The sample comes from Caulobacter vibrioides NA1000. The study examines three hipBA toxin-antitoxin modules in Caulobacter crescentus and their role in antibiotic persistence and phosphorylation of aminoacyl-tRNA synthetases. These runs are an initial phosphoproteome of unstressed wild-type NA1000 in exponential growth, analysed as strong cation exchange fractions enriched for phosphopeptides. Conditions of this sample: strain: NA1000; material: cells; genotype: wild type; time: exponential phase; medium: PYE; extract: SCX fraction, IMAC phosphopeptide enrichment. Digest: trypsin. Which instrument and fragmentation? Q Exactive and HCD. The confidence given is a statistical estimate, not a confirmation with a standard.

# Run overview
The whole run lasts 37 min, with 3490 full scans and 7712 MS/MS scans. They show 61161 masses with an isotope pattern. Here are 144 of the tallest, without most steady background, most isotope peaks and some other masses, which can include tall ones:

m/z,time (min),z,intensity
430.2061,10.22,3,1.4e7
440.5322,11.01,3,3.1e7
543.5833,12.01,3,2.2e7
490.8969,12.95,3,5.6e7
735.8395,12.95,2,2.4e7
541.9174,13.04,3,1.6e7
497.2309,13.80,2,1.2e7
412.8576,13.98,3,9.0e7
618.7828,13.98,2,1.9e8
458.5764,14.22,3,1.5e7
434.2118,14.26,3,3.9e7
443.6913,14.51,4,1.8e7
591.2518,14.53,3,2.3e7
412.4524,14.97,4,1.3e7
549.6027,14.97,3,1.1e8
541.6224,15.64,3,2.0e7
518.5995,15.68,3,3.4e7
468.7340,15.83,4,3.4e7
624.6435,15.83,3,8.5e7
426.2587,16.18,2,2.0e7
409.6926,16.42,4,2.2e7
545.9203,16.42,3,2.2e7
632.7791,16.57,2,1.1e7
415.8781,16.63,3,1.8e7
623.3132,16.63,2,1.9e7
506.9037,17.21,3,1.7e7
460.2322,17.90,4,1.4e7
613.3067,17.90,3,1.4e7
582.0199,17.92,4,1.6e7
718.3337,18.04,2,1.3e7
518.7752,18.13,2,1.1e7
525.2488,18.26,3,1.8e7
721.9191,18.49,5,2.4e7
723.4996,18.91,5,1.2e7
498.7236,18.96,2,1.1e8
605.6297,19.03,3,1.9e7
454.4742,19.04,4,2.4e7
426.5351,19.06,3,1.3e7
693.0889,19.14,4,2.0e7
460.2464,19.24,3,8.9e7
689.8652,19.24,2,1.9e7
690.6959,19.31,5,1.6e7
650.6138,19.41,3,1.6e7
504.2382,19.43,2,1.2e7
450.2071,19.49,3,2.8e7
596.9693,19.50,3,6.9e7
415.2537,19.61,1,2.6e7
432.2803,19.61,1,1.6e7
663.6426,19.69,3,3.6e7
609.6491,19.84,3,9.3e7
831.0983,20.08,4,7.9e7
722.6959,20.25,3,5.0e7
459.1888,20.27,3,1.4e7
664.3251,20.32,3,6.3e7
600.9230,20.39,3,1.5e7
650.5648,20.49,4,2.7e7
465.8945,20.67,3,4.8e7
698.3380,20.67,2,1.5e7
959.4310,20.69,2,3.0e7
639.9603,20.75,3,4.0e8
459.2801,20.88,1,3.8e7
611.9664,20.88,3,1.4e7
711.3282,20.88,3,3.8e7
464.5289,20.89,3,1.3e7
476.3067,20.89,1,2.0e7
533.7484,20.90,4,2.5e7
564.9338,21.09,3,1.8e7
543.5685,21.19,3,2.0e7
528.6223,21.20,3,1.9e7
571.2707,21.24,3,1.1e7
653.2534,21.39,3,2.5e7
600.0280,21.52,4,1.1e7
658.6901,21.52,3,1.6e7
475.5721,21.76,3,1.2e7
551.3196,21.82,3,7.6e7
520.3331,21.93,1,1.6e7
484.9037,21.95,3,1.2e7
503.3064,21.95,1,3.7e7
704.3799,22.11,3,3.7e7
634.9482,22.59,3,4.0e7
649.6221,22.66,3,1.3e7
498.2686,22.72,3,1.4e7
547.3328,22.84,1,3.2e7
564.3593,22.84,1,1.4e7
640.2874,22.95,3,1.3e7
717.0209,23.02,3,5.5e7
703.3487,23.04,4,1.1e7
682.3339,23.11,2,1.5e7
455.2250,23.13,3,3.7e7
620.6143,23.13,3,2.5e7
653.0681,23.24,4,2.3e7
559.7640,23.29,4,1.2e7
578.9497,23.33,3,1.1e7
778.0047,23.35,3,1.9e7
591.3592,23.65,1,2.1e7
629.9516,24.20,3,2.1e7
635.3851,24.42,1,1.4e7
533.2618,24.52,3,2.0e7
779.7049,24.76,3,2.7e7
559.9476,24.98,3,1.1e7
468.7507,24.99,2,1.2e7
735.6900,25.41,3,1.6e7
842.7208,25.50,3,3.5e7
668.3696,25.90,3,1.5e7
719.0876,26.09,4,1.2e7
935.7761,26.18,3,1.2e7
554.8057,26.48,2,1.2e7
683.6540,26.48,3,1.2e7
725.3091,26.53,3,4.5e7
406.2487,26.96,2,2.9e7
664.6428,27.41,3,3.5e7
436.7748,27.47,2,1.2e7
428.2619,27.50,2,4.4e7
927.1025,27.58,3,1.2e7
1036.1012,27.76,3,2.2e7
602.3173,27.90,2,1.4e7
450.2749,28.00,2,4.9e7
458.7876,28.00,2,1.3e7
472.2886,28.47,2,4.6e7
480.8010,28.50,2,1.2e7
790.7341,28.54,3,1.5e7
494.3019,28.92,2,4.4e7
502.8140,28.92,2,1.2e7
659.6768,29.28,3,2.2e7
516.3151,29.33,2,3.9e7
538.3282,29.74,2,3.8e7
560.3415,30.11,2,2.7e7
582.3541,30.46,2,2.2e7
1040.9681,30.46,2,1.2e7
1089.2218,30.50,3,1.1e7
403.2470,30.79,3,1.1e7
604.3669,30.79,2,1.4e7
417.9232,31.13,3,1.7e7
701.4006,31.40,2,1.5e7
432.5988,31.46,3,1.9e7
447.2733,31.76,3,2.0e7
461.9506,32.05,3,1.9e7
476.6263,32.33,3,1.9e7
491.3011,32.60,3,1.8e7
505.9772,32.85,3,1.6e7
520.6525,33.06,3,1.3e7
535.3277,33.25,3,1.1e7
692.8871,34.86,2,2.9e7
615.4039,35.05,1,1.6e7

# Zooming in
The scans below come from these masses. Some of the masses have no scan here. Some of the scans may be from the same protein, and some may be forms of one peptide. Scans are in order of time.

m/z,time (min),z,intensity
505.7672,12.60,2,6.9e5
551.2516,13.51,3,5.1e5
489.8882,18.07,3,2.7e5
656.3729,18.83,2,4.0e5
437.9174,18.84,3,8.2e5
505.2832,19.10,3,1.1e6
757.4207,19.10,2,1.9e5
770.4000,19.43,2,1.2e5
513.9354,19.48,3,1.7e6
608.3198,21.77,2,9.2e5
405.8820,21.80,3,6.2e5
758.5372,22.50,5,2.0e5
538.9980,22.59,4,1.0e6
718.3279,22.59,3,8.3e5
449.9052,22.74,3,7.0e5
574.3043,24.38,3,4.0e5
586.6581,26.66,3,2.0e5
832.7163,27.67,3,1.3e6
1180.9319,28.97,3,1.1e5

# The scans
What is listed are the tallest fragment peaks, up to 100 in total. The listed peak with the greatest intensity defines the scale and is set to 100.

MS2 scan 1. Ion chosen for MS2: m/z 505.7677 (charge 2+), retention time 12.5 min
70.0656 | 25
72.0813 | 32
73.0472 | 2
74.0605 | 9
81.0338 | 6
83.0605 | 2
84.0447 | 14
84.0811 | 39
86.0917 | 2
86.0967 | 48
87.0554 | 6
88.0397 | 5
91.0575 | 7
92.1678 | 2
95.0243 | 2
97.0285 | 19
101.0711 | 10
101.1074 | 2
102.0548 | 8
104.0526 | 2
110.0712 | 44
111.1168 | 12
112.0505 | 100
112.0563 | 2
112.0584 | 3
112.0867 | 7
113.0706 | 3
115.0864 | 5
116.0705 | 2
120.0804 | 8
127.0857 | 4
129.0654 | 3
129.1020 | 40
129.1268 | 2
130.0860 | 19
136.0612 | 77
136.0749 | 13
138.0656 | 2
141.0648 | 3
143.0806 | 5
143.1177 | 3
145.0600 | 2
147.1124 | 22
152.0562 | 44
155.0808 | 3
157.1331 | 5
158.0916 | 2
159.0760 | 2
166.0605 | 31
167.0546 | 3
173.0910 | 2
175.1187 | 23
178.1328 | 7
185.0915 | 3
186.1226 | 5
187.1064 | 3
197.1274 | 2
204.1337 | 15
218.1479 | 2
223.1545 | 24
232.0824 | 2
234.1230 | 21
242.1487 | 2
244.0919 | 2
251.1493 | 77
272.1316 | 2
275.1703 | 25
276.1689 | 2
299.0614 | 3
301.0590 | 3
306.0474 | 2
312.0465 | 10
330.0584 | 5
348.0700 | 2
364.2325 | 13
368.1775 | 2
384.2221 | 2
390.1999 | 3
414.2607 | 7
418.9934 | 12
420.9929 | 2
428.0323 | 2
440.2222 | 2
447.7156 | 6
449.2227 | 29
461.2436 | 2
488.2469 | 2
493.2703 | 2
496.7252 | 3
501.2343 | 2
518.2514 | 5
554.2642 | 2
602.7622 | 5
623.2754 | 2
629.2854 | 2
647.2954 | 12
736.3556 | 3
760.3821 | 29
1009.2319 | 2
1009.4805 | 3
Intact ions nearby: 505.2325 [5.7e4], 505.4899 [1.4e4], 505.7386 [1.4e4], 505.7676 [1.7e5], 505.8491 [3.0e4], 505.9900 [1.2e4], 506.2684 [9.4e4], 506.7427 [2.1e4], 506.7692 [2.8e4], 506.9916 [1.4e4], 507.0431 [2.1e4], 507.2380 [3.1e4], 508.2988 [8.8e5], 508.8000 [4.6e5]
Peak assignments:
- imm. E-H2O, 84.0447
- imm. K-NH3, 84.0811
- imm. L/I, 86.0967
- imm. D, 88.0397
- imm. Q, 101.0711
- imm. K, 101.1074
- imm. E, 102.0548
- imm. H, 110.0712
- y1-H2O, 129.1020
- y1-NH3, 130.0860
- y1, 147.1124
- y2-H2O, 186.1226
- y2-NH3, 187.1064
- y2, 204.1337
- a2, 223.1545
- int(DAG), 244.0919
- b2, 251.1493
- y3, 275.1703
- b3, 364.2325
- y4, 390.1999
- y8-H2O++, 440.2222
- y8++, 449.2227
- b4, 493.2703
- y5-NH3, 501.2343
- y5, 518.2514
- y6-H2O, 629.2854
- y6, 647.2954
- b6, 736.3556
- y7, 760.3821
Candidates:
* LHLEQDAGK, probability 99%
From: Aspartyl/glutamyl-tRNA(Asn/Gln) amidotransferase subunit B (gatB, Q9A5L1)

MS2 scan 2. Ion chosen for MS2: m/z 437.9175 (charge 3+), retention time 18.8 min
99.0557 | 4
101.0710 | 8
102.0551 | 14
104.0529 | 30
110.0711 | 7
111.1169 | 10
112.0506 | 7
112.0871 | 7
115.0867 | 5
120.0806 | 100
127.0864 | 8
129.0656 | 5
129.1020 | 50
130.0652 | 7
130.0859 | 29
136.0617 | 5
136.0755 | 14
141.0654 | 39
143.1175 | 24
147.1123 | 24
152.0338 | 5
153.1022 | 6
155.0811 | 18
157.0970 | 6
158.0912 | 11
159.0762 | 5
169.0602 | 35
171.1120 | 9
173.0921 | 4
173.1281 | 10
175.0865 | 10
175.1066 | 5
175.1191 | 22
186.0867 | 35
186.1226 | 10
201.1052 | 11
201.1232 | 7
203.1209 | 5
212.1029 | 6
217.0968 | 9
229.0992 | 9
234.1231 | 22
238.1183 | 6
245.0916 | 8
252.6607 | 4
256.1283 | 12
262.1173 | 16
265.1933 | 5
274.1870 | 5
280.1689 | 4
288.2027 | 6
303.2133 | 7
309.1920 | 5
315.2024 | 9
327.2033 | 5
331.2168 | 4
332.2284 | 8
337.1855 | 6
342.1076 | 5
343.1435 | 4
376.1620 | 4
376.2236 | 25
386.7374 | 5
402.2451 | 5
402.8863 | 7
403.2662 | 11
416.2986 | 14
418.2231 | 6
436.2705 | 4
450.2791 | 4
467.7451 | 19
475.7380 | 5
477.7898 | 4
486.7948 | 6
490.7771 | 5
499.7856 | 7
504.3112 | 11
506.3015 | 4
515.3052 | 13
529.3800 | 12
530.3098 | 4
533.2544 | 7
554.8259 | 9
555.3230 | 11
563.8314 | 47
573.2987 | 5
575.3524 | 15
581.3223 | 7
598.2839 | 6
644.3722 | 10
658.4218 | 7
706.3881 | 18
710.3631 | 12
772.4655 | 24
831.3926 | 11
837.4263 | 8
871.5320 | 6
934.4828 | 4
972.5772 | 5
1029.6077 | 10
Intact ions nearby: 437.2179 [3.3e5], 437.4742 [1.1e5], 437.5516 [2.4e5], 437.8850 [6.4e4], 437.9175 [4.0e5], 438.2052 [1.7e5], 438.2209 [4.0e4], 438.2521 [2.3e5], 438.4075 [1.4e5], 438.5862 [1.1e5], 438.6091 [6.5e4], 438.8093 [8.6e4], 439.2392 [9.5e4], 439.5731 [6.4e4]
Peak assignments:
- imm. E, 102.0551
- imm. R-NH3, 112.0871
- y1-H2O, 129.1020
- y1-NH3, 130.0859
- y1, 147.1123
- a2, 158.0912
- b2-NH3, 169.0602
- b2, 186.0867
- int(PGT-H2O), 238.1183
- int(PGT), 256.1283
- y4++, 265.1933
- y2, 303.2133
- y10+++, 376.2236
- y6++, 386.7374
- y3, 416.2986
- y7++, 436.2705
- y8-H2O++, 477.7898
- y8++, 486.7948
- y9-H2O++, 506.3015
- y9++, 515.3052
- y4, 529.3800
- y10-H2O++, 554.8259
- y10-NH3++, 555.3230
- y10++, 563.8314
- int(PGTVNE), 598.2839
- y5, 658.4218
- y6, 772.4655
- y7, 871.5320
- y8, 972.5772
- y9, 1029.6077
Candidates:
* ANPGTVNELLRK, probability 99%
From: Aspartyl/glutamyl-tRNA(Asn/Gln) amidotransferase subunit B (gatB, Q9A5L1)
Looks chimeric with: NFNPMMATAGKK, 3+, precursor 437.22. Ions: b2 262.1173, y3 332.2284, b3 376.1620, y4 403.2662, y5 504.3112, y6 575.3524, y7 706.3881, y8 837.4263, y9 934.4828

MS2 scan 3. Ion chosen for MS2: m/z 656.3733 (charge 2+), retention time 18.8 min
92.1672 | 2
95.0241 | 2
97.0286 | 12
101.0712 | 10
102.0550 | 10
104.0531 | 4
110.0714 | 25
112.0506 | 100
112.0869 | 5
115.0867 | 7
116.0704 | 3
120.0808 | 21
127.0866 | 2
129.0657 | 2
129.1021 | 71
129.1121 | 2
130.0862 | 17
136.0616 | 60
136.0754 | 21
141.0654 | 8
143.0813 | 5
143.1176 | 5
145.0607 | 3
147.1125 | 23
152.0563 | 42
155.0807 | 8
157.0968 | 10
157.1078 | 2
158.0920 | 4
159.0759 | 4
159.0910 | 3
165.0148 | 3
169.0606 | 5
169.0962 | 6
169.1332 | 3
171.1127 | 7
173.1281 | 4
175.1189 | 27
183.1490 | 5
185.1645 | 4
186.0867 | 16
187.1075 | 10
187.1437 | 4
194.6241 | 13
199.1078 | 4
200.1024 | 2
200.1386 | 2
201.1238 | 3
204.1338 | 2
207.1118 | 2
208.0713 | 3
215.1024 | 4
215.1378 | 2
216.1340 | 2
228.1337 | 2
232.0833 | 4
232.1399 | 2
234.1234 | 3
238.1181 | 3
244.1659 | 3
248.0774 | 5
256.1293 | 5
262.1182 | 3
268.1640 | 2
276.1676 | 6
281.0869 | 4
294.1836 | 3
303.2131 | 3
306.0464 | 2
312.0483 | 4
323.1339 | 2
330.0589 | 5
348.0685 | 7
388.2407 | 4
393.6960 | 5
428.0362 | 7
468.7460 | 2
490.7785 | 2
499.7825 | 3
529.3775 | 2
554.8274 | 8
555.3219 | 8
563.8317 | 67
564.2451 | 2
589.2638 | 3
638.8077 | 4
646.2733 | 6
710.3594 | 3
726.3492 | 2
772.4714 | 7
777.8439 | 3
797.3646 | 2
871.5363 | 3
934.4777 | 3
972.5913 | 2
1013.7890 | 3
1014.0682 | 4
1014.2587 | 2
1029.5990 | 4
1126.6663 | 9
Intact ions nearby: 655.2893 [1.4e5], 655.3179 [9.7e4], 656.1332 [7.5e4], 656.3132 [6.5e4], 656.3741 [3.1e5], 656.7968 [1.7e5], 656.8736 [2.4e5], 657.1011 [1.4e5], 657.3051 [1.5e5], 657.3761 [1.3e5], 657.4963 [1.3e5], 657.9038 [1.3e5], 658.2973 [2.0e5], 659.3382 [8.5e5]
The same neutral mass as scan 2, in a different charge state and at about the same time. Recurring here: that scan's y1, y2, y4, y6, y7, y8, y9 and y10++.
Peak assignments:
- imm. E, 102.0550
- imm. R-NH3, 112.0869
- y1-H2O, 129.1021
- imm. R, 129.1121
- y1-NH3, 130.0862
- y1, 147.1125
- a2, 158.0920
- b2-NH3, 169.0606
- b2, 186.0867
- int(PGT-H2O), 238.1181
- int(PGT), 256.1293
- y2, 303.2131
- b4-NH3, 323.1339
- y4, 529.3775
- y10-H2O++, 554.8274
- y10-NH3++, 555.3219
- y10++, 563.8317
- y6, 772.4714
- y7, 871.5363
- y8, 972.5913
- y9, 1029.5990
- y10, 1126.6663
Candidates:
* ANPGTVNELLRK, probability 99%
From: Aspartyl/glutamyl-tRNA(Asn/Gln) amidotransferase subunit B (gatB, Q9A5L1)

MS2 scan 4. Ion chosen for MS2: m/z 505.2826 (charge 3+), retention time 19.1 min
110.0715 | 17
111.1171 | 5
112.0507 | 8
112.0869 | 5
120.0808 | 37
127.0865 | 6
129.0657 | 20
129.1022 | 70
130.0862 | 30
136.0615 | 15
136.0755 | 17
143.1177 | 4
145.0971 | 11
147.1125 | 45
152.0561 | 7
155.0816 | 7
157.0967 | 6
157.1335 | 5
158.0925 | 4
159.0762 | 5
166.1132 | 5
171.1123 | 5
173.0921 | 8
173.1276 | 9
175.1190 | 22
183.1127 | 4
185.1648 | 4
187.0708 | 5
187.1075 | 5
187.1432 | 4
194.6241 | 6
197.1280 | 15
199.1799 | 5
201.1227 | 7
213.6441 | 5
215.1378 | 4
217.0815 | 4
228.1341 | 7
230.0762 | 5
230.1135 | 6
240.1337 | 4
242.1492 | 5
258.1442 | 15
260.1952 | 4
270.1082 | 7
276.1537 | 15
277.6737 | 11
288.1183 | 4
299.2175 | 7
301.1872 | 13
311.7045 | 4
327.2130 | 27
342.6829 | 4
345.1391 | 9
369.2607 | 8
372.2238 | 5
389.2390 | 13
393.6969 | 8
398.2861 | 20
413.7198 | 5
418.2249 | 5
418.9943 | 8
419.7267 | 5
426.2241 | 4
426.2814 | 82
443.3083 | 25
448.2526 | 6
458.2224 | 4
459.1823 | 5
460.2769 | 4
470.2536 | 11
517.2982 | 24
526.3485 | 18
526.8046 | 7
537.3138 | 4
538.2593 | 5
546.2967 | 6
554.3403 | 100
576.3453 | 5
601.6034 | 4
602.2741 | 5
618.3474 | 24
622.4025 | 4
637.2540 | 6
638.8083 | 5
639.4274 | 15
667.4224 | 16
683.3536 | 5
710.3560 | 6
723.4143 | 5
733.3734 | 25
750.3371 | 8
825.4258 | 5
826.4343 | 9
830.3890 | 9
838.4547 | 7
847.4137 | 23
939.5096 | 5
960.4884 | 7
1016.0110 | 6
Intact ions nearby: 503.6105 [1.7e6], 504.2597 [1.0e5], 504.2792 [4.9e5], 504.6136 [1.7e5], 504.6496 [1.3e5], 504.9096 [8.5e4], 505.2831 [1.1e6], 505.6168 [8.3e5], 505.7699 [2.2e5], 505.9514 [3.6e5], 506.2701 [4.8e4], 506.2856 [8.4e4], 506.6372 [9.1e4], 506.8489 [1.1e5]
Peak assignments:
- imm. R-NH3, 112.0869
- int(GA), 129.0657
- y1-H2O, 129.1022
- y1-NH3, 130.0862
- int(GL-CO), 143.1177
- y1, 147.1125
- int(TG), 159.0762
- int(GL), 171.1123
- b4++, 213.6441
- int(DT), 217.0815
- int(VQ), 228.1341
- int(ND), 230.0762
- int(TGA), 230.1135
- int(QI), 242.1492
- y2-H2O, 258.1442
- y2, 276.1537
- b5++, 277.6737
- a3, 299.2175
- b3, 327.2130
- int(DTGA), 345.1391
- y3, 389.2390
- a4, 398.2861
- b4, 426.2814
- y4, 460.2769
- y5, 517.2982
- a5, 526.3485
- b5-NH3, 537.3138
- b5, 554.3403
- y6, 618.3474
- a6, 639.4274
- b6, 667.4224
- y7, 733.3734
- y8-NH3, 830.3890
- y8, 847.4137
- y9, 960.4884
Candidates:
* RGLVQINDTGAIEK, probability 99%
From: Aspartyl/glutamyl-tRNA(Asn/Gln) amidotransferase subunit B (gatB, Q9A5L1)

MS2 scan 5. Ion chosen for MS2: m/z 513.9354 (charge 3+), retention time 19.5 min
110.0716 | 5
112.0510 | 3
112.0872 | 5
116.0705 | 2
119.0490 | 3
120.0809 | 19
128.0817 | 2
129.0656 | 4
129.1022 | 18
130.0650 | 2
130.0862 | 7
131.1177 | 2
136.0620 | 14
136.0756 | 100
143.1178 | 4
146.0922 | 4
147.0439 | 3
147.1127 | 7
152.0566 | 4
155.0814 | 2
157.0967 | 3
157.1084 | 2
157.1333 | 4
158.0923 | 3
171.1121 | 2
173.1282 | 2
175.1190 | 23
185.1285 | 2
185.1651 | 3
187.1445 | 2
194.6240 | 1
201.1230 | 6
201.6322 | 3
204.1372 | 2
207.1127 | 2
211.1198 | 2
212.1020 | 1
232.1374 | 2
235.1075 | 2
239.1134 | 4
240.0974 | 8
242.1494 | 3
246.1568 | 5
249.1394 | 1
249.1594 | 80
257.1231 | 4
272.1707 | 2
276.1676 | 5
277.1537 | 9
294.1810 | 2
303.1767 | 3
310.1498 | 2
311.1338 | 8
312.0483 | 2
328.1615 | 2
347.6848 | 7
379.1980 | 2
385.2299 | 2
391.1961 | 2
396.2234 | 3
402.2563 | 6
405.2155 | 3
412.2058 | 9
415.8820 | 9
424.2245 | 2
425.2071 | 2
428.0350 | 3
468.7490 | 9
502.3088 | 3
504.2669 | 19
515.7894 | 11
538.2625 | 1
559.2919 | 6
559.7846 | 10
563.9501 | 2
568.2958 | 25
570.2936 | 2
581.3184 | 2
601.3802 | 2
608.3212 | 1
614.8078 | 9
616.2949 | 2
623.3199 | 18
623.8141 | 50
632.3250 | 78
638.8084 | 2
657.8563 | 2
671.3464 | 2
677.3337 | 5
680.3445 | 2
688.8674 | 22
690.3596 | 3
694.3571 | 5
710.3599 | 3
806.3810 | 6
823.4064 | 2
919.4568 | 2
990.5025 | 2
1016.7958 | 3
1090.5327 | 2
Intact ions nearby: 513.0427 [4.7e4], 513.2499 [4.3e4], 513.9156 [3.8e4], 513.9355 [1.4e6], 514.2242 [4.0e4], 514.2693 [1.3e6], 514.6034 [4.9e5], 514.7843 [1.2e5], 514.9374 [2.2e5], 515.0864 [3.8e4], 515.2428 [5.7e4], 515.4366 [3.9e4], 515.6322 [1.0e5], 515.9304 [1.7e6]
Peak assignments:
- imm. R-NH3, 112.0872
- imm. Y, 136.0756
- y1-H2O, 157.1084
- int(AI-CO), 157.1333
- y1-NH3, 158.0923
- y1, 175.1190
- int(AI), 185.1285
- y3++, 201.6322
- int(IQ), 242.1494
- a2, 249.1594
- int(QQ), 257.1231
- b2, 277.1537
- int(QQA), 328.1615
- y5++, 347.6848
- y9+++, 379.1980
- y3-NH3, 385.2299
- y3, 402.2563
- b3, 405.2155
- y6++, 412.2058
- y7++, 468.7490
- y8++, 504.2669
- y9-H2O++, 559.2919
- y9-NH3++, 559.7846
- y9++, 568.2958
- y10-H2O++, 623.3199
- y10-NH3++, 623.8141
- y10++, 632.3250
- y5-NH3, 677.3337
- y11++, 688.8674
- y5, 694.3571
- y6-NH3, 806.3810
- y6, 823.4064
- y7-NH3, 919.4568
- y8-NH3, 990.5025
Candidates:
* YIQQAIEYEARR, probability 99%
From: Aspartyl/glutamyl-tRNA(Asn/Gln) amidotransferase subunit B (gatB, Q9A5L1)

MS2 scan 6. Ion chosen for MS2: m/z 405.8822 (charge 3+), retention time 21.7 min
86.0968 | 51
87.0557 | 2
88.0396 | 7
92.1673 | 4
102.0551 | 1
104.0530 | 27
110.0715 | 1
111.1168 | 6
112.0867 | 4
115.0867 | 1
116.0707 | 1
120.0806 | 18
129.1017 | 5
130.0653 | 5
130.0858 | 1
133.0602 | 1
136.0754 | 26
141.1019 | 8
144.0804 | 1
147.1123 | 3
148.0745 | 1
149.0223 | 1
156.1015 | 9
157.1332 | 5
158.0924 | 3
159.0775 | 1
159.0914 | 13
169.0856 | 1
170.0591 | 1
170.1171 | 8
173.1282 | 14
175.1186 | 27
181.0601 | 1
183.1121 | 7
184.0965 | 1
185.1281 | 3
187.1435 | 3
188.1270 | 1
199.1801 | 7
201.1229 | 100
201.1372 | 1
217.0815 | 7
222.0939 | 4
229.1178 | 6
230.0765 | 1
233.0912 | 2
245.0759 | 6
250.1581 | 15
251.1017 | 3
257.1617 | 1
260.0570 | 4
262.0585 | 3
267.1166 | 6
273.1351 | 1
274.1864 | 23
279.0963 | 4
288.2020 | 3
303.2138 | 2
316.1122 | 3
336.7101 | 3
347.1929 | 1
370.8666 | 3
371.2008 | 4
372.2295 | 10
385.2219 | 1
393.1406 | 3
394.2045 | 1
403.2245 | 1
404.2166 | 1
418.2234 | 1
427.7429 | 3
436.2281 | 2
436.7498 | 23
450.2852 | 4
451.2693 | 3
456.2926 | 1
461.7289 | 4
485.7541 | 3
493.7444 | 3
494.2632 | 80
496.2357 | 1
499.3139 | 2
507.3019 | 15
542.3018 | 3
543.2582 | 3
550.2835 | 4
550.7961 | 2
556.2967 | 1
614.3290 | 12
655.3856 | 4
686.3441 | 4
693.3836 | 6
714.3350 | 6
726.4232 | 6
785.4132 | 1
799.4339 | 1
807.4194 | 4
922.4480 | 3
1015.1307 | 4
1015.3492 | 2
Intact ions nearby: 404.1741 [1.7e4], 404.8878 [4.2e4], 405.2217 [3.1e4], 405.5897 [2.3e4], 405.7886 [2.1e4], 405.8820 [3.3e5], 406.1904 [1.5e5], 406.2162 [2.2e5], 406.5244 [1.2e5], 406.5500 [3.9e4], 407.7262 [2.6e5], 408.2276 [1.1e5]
Peak assignments:
- imm. L/I, 86.0968
- a1, 88.0396
- imm. E, 102.0551
- imm. R-NH3, 112.0867
- int(AL-CO), 157.1332
- y1-NH3, 158.0924
- y1, 175.1186
- int(AL), 185.1281
- a2, 201.1229
- int(DE-CO), 217.0815
- b2, 229.1178
- int(DE), 245.0759
- y2-NH3, 257.1617
- y2, 274.1864
- int(DEA), 316.1122
- y5++, 336.7101
- y6++, 372.2295
- y3-H2O, 385.2219
- y3, 403.2245
- y7-H2O++, 427.7429
- y7++, 436.7498
- y8-NH3++, 485.7541
- y8++, 494.2632
- y4-NH3, 542.3018
- y5-NH3, 655.3856
- y6-NH3, 726.4232
Candidates:
* DIDEALREVR, probability 99%
From: Signal recognition particle protein (srp, A0A0H3CCF4)

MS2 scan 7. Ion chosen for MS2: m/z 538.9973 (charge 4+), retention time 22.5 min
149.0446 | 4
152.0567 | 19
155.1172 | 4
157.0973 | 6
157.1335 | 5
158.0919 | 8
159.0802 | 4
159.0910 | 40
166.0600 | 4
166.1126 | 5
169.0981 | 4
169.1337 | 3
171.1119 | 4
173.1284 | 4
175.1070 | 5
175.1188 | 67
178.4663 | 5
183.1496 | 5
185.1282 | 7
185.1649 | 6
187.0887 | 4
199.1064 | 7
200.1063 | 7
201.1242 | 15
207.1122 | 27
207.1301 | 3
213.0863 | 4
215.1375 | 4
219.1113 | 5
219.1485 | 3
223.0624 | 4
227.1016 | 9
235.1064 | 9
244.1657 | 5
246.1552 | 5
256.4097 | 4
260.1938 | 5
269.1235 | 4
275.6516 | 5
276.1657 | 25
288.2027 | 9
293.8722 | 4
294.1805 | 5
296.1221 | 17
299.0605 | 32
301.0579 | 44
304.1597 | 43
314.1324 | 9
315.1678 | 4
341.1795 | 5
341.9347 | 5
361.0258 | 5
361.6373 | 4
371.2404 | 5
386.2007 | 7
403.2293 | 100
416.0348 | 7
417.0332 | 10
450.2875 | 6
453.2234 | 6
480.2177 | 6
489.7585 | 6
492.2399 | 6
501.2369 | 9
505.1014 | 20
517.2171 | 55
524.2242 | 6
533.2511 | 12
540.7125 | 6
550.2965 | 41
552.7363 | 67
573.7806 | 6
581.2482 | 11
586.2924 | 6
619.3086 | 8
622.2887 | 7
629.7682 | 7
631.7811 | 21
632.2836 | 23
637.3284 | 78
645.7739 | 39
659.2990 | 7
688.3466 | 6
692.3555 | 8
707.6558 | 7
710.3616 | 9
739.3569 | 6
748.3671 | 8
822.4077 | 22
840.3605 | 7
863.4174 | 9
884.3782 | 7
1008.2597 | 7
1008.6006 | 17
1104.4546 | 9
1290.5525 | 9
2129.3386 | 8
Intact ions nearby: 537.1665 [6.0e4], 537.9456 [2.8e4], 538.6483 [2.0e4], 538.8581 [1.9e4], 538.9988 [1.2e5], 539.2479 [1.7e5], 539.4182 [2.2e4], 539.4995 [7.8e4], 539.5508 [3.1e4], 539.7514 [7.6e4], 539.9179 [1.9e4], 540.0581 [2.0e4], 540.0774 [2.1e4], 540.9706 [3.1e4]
Peak assignments:
- y1-NH3, 158.0919
- imm. W, 159.0910
- y1, 175.1188
- int(PE-CO), 199.1064
- int(SF-CO), 207.1122
- int(PE), 227.1016
- int(SF), 235.1064
- y4++, 275.6516
- int(PES-H2O), 296.1221
- y2, 304.1597
- int(PES), 314.1324
- y3-NH3, 386.2007
- y3, 403.2293
- b5, 480.2177
- b10++, 517.2171
- int(EHAW), 524.2242
- y4, 550.2965
- b11++, 552.7363
- y5, 637.3284
- b12++, 645.7739
- y6-H2O, 748.3671
- y7, 863.4174
- b11, 1104.4546
- b12, 1290.5525
Candidates:
* GGDIHSEAEHAWPESFVER, probability 99%
From: Carboxypeptidase G2 (CCNA_01677, A0A0H3C8N3)

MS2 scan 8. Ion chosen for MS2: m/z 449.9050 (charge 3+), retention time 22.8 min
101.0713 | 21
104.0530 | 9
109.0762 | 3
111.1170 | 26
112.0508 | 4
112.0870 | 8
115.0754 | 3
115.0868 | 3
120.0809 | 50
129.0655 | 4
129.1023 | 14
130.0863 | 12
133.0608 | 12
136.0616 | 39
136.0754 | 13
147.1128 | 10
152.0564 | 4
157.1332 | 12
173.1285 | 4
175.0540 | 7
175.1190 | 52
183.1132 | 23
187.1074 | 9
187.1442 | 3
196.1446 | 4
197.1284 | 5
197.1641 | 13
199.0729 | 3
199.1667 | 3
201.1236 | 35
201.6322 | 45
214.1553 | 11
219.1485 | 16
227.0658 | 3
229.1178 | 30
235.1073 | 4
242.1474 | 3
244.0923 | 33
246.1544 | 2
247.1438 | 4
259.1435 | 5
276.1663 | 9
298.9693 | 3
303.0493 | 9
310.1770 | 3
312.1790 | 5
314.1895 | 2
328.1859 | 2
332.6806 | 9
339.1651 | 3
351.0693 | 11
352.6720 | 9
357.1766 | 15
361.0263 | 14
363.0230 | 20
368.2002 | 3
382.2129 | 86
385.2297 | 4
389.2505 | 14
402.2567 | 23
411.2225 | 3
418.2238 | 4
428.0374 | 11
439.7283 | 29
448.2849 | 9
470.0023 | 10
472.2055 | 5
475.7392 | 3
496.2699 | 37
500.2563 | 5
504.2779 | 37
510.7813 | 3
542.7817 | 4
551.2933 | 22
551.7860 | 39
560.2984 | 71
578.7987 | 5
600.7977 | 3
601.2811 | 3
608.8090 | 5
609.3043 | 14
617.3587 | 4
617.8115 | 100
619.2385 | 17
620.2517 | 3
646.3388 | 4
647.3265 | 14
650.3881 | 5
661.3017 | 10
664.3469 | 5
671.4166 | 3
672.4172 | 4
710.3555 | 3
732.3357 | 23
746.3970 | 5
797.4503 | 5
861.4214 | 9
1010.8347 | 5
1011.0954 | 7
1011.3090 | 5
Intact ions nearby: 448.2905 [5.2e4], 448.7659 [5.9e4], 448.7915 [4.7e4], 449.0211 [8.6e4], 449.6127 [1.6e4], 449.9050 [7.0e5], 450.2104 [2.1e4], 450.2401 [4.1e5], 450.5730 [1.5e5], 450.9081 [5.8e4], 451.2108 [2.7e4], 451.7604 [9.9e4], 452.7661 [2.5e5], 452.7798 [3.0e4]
Peak assignments:
- imm. Q, 101.0713
- imm. R-NH3, 112.0870
- imm. F, 120.0809
- y1, 175.1190
- a2, 201.1236
- y3++, 201.6322
- int(QL-CO), 214.1553
- int(VF-CO), 219.1485
- b2, 229.1178
- int(QL), 242.1474
- int(DQ), 244.0923
- int(VF), 247.1438
- y4++, 259.1435
- y2-NH3, 314.1895
- int(LDV), 328.1859
- y5++, 332.6806
- b3-H2O, 339.1651
- b3, 357.1766
- y6++, 382.2129
- y3-NH3, 385.2297
- y3, 402.2567
- y7++, 439.7283
- int(DQLD), 472.2055
- y8++, 496.2699
- y4-NH3, 500.2563
- y9-H2O++, 551.2933
- y9-NH3++, 551.7860
- y9++, 560.2984
- y10-H2O++, 608.8090
- y10-NH3++, 609.3043
- y10++, 617.8115
- y5-H2O, 646.3388
- y5-NH3, 647.3265
- y5, 664.3469
- y6-NH3, 746.3970
- y7-NH3, 861.4214
Candidates:
* IDQLDVFDARR, probability 99%
From: Signal recognition particle protein (srp, A0A0H3CCF4)
Looks chimeric with: MSRDELIDLTR, 3+, precursor 450.23. Ions: y2 276.1663, y3 389.2505, y4 504.2779, y5 617.3587, b6 732.3357

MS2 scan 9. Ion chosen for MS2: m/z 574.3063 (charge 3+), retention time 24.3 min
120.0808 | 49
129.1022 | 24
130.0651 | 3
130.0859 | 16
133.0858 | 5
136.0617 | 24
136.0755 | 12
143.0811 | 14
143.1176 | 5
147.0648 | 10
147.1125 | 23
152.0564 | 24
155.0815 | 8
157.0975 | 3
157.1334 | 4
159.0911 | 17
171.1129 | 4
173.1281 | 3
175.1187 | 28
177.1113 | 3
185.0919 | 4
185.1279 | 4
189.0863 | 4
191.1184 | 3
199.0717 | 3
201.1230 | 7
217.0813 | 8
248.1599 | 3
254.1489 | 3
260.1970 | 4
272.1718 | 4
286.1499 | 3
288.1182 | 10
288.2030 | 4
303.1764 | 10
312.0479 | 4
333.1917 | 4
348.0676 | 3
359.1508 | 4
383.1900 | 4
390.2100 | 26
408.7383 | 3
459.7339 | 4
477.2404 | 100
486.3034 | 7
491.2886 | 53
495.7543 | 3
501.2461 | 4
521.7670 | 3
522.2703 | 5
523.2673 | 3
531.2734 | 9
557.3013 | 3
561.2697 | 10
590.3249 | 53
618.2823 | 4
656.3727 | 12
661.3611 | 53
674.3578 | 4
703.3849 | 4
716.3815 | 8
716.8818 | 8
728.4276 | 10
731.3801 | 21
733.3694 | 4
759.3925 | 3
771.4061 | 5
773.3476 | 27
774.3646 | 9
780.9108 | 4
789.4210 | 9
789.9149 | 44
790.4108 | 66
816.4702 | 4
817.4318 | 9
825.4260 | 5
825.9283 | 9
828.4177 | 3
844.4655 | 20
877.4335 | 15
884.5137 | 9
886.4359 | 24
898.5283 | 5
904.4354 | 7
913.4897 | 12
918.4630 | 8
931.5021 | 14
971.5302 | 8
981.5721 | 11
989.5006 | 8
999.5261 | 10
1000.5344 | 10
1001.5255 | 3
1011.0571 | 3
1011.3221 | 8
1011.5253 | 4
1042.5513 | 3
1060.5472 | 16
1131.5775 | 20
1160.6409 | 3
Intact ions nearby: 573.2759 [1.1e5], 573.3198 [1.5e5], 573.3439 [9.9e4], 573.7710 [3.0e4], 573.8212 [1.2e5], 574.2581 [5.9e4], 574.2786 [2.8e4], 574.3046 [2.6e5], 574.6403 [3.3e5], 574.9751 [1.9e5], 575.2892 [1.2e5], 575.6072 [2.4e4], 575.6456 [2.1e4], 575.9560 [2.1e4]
Peak assignments:
- imm. F, 120.0808
- b2, 143.0811
- int(LG-CO), 143.1176
- int(AL-CO), 157.1334
- int(LG), 171.1129
- int(LS-CO), 173.1281
- y1, 175.1187
- int(AL), 185.1279
- int(SE-CO), 189.0863
- int(SE-H2O), 199.0717
- int(LS), 201.1230
- int(SE), 217.0813
- y2-NH3, 286.1499
- int(SEA), 288.1182
- y2, 303.1764
- y3, 390.2100
- y4, 477.2404
- b10-H2O++, 521.7670
- b5, 561.2697
- y5, 590.3249
- y6, 661.3611
- b6, 674.3578
- a7, 703.3849
- y13++, 716.3815
- y13++ isotope, 716.8818
- b7, 731.3801
- y14-H2O++, 780.9108
- y14++, 789.9149
- y7, 790.4108
- a8, 816.4702
- y15++, 825.4260
- y15++ isotope, 825.9283
- b8, 844.4655
- y8, 877.4335
- b9-H2O, 913.4897
- b9, 931.5021
- b10, 1060.5472
- b11, 1131.5775
- y11, 1160.6409
Candidates:
* AAFDRLGLSEALSSQR, probability 99%
From: Cysteine desulfurase subunit SufE (sufE, A0A0H3C7C1)

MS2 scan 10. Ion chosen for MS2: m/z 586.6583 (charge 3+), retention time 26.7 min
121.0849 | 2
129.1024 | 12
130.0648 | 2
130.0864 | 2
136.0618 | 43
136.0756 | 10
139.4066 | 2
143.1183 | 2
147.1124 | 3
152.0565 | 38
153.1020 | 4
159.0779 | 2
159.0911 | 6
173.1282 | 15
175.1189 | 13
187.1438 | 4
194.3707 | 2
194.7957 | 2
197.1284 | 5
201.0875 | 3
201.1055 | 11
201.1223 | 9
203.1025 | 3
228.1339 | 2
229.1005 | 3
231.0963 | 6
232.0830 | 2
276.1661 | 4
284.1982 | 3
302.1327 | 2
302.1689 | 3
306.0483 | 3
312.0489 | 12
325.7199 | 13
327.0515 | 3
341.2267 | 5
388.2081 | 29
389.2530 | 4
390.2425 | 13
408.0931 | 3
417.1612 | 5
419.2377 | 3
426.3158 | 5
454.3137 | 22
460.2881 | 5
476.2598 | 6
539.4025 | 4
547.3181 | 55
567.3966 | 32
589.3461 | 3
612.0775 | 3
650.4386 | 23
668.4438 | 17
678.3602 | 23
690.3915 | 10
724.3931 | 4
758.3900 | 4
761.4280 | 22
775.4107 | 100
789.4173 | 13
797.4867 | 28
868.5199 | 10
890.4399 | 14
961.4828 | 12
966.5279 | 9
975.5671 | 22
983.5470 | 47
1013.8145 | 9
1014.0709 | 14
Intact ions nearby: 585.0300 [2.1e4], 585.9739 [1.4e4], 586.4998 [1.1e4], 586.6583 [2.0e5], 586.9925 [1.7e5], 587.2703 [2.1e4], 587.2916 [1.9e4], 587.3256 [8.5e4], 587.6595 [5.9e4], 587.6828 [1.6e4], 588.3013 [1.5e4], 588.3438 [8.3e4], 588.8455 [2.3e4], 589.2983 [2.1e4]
Peak assignments:
- int(SA), 159.0779
- y1, 175.1189
- int(EA), 201.0875
- int(PM-CO), 201.1055
- int(TE-CO), 203.1025
- int(PM), 229.1005
- int(TE), 231.0963
- y2, 276.1661
- b5++, 284.1982
- int(TEA), 302.1327
- b6-H2O++, 325.7199
- b3, 341.2267
- y7++, 388.2081
- y3, 389.2530
- b7-H2O++, 390.2425
- int(TEAD), 417.1612
- a4, 426.3158
- b4, 454.3137
- y4, 460.2881
- a5, 539.4025
- y5, 547.3181
- b5, 567.3966
- b6-H2O, 650.4386
- b6, 668.4438
- y6, 678.3602
- y7-NH3, 758.3900
- y7, 775.4107
- b7, 797.4867
- b8, 868.5199
- y8, 890.4399
- y9, 961.4828
- b9-NH3, 966.5279
- b9, 983.5470
Candidates:
* RALILTEADPMSALTR, probability 99%
From: Phosphate-specific transport system accessory protein PhoU homolog (phoU, B8GYG5)

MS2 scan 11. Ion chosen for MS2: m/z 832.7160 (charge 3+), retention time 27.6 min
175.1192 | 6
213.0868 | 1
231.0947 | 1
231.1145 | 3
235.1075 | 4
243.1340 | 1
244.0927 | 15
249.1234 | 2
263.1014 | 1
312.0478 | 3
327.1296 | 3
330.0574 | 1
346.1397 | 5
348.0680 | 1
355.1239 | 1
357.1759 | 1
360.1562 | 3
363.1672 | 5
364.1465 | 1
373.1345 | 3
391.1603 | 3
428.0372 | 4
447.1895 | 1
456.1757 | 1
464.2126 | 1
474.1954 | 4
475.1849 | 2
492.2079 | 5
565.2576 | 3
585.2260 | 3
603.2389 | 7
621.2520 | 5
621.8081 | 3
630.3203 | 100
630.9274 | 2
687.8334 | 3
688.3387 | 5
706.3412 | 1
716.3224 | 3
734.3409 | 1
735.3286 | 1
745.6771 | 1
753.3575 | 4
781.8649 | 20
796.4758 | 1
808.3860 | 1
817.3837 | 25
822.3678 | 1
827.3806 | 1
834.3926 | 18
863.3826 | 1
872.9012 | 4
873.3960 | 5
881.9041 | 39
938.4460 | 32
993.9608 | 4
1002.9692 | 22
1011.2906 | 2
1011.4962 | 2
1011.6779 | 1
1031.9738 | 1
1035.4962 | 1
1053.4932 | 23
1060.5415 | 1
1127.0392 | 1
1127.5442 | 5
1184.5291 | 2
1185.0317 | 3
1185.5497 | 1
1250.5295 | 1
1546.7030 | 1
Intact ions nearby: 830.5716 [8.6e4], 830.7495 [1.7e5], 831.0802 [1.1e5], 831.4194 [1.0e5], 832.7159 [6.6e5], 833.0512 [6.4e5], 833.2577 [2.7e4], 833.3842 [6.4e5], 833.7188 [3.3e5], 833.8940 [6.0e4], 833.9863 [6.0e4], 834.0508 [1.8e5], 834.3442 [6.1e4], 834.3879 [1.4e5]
Peak assignments:
- y1, 175.1192
- int(DP), 213.0868
- int(FT-H2O), 231.1145
- int(DF-CO), 235.1075
- int(EI), 243.1340
- b3, 244.0927
- int(FT), 249.1234
- int(DF), 263.1014
- a4, 363.1672
- b4, 391.1603
- a5, 464.2126
- b5-H2O, 474.1954
- b5, 492.2079
- y4, 565.2576
- b6-H2O, 603.2389
- b6, 621.2520
- y10-NH3++, 621.8081
- y10++, 630.3203
- y11++, 687.8334
- a7, 706.3412
- b7-H2O, 716.3224
- b7, 734.3409
- y12++, 753.3575
- y13++, 781.8649
- y14-H2O++, 808.3860
- y14++, 817.3837
- b8, 863.3826
- y15-H2O++, 872.9012
- y15-NH3++, 873.3960
- y15++, 881.9041
- y16++, 938.4460
- y17-H2O++, 993.9608
- y17++, 1002.9692
- y18++, 1053.4932
- y20++, 1184.5291
- y20++ isotope, 1185.0317
Candidates:
* GADFTEIEAGMDPALRQEMMQR, probability 99%
From: Glutaredoxin (CCNA_00872, A0A0H3C4T7)

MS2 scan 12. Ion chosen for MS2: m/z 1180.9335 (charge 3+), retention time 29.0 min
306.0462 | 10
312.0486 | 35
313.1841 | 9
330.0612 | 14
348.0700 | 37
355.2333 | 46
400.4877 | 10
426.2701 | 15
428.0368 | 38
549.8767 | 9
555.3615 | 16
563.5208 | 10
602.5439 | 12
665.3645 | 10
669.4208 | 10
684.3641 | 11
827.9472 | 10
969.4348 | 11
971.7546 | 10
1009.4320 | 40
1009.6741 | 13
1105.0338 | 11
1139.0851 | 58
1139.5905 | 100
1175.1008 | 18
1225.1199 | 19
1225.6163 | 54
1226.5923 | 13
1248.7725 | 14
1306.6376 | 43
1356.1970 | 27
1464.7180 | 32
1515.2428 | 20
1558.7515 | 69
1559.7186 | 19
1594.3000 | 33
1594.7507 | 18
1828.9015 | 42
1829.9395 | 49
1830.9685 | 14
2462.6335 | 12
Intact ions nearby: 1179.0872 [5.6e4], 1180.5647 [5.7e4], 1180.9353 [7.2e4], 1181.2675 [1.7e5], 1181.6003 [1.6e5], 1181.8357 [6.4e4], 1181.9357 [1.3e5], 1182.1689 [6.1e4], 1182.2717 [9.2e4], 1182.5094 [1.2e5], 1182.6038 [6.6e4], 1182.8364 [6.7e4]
Peak assignments:
- int(LQA), 313.1841
- b3, 355.2333
- b4, 426.2701
- y5, 555.3615
- b7-NH3, 684.3641
- y20++, 1139.0851
- y20++ isotope, 1139.5905
- y22++, 1225.1199
- y22++ isotope, 1225.6163
- y23++, 1306.6376
- y24++, 1356.1970
- b15-NH3, 1558.7515
- y16, 1828.9015
Candidates:
* ILQASTSEVYGDPTIHPQVESYWGNVNPIGLR, probability 90%
From: dTDP-glucose 4,6-dehydratase (CCNA_01204, A0A0H3C7D3)

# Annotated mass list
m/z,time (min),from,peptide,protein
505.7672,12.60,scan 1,LHLEQDAGK,gatB
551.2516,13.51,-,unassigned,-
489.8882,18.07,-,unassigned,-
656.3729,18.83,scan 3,ANPGTVNELLRK,gatB
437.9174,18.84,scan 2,ANPGTVNELLRK,gatB
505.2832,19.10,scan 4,RGLVQINDTGAIEK,gatB
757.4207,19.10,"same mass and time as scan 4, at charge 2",RGLVQINDTGAIEK,gatB
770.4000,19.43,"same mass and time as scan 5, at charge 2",YIQQAIEYEARR,gatB
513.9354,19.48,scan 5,YIQQAIEYEARR,gatB
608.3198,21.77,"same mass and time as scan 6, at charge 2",DIDEALREVR,srp
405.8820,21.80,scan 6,DIDEALREVR,srp
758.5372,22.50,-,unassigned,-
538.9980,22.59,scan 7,GGDIHSEAEHAWPESFVER,Carboxypeptidase G2 (A0A0H3C8N3)
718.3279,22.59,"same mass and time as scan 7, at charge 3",GGDIHSEAEHAWPESFVER,Carboxypeptidase G2 (A0A0H3C8N3)
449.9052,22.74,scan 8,IDQLDVFDARR,srp
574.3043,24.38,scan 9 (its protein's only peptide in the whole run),AAFDRLGLSEALSSQR,sufE (rests on one peptide)
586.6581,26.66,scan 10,RALILTEADPMSALTR,phoU
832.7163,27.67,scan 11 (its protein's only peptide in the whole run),GADFTEIEAGMDPALRQEMMQR,Glutaredoxin (A0A0H3C4T7) (rests on one peptide)
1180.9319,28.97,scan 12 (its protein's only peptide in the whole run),ILQASTSEVYGDPTIHPQVESYWGNVNPIGLR,"dTDP-glucose 4,6-dehydratase (A0A0H3C7D3) (rests on one peptide)"

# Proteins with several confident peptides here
- Scans 1, 2, 3, 4 and 5: 4 peptides of Aspartyl/glutamyl-tRNA(Asn/Gln) amidotransferase subunit B (gatB, Q9A5L1). These scans cover residues 134-142, 244-255, 431-444 and 482-493 of its 498 residues.
- Scans 6 and 8: 2 peptides of Signal recognition particle protein (srp, A0A0H3CCF4). These scans cover residues 26-35 and 280-290 of its 508 residues.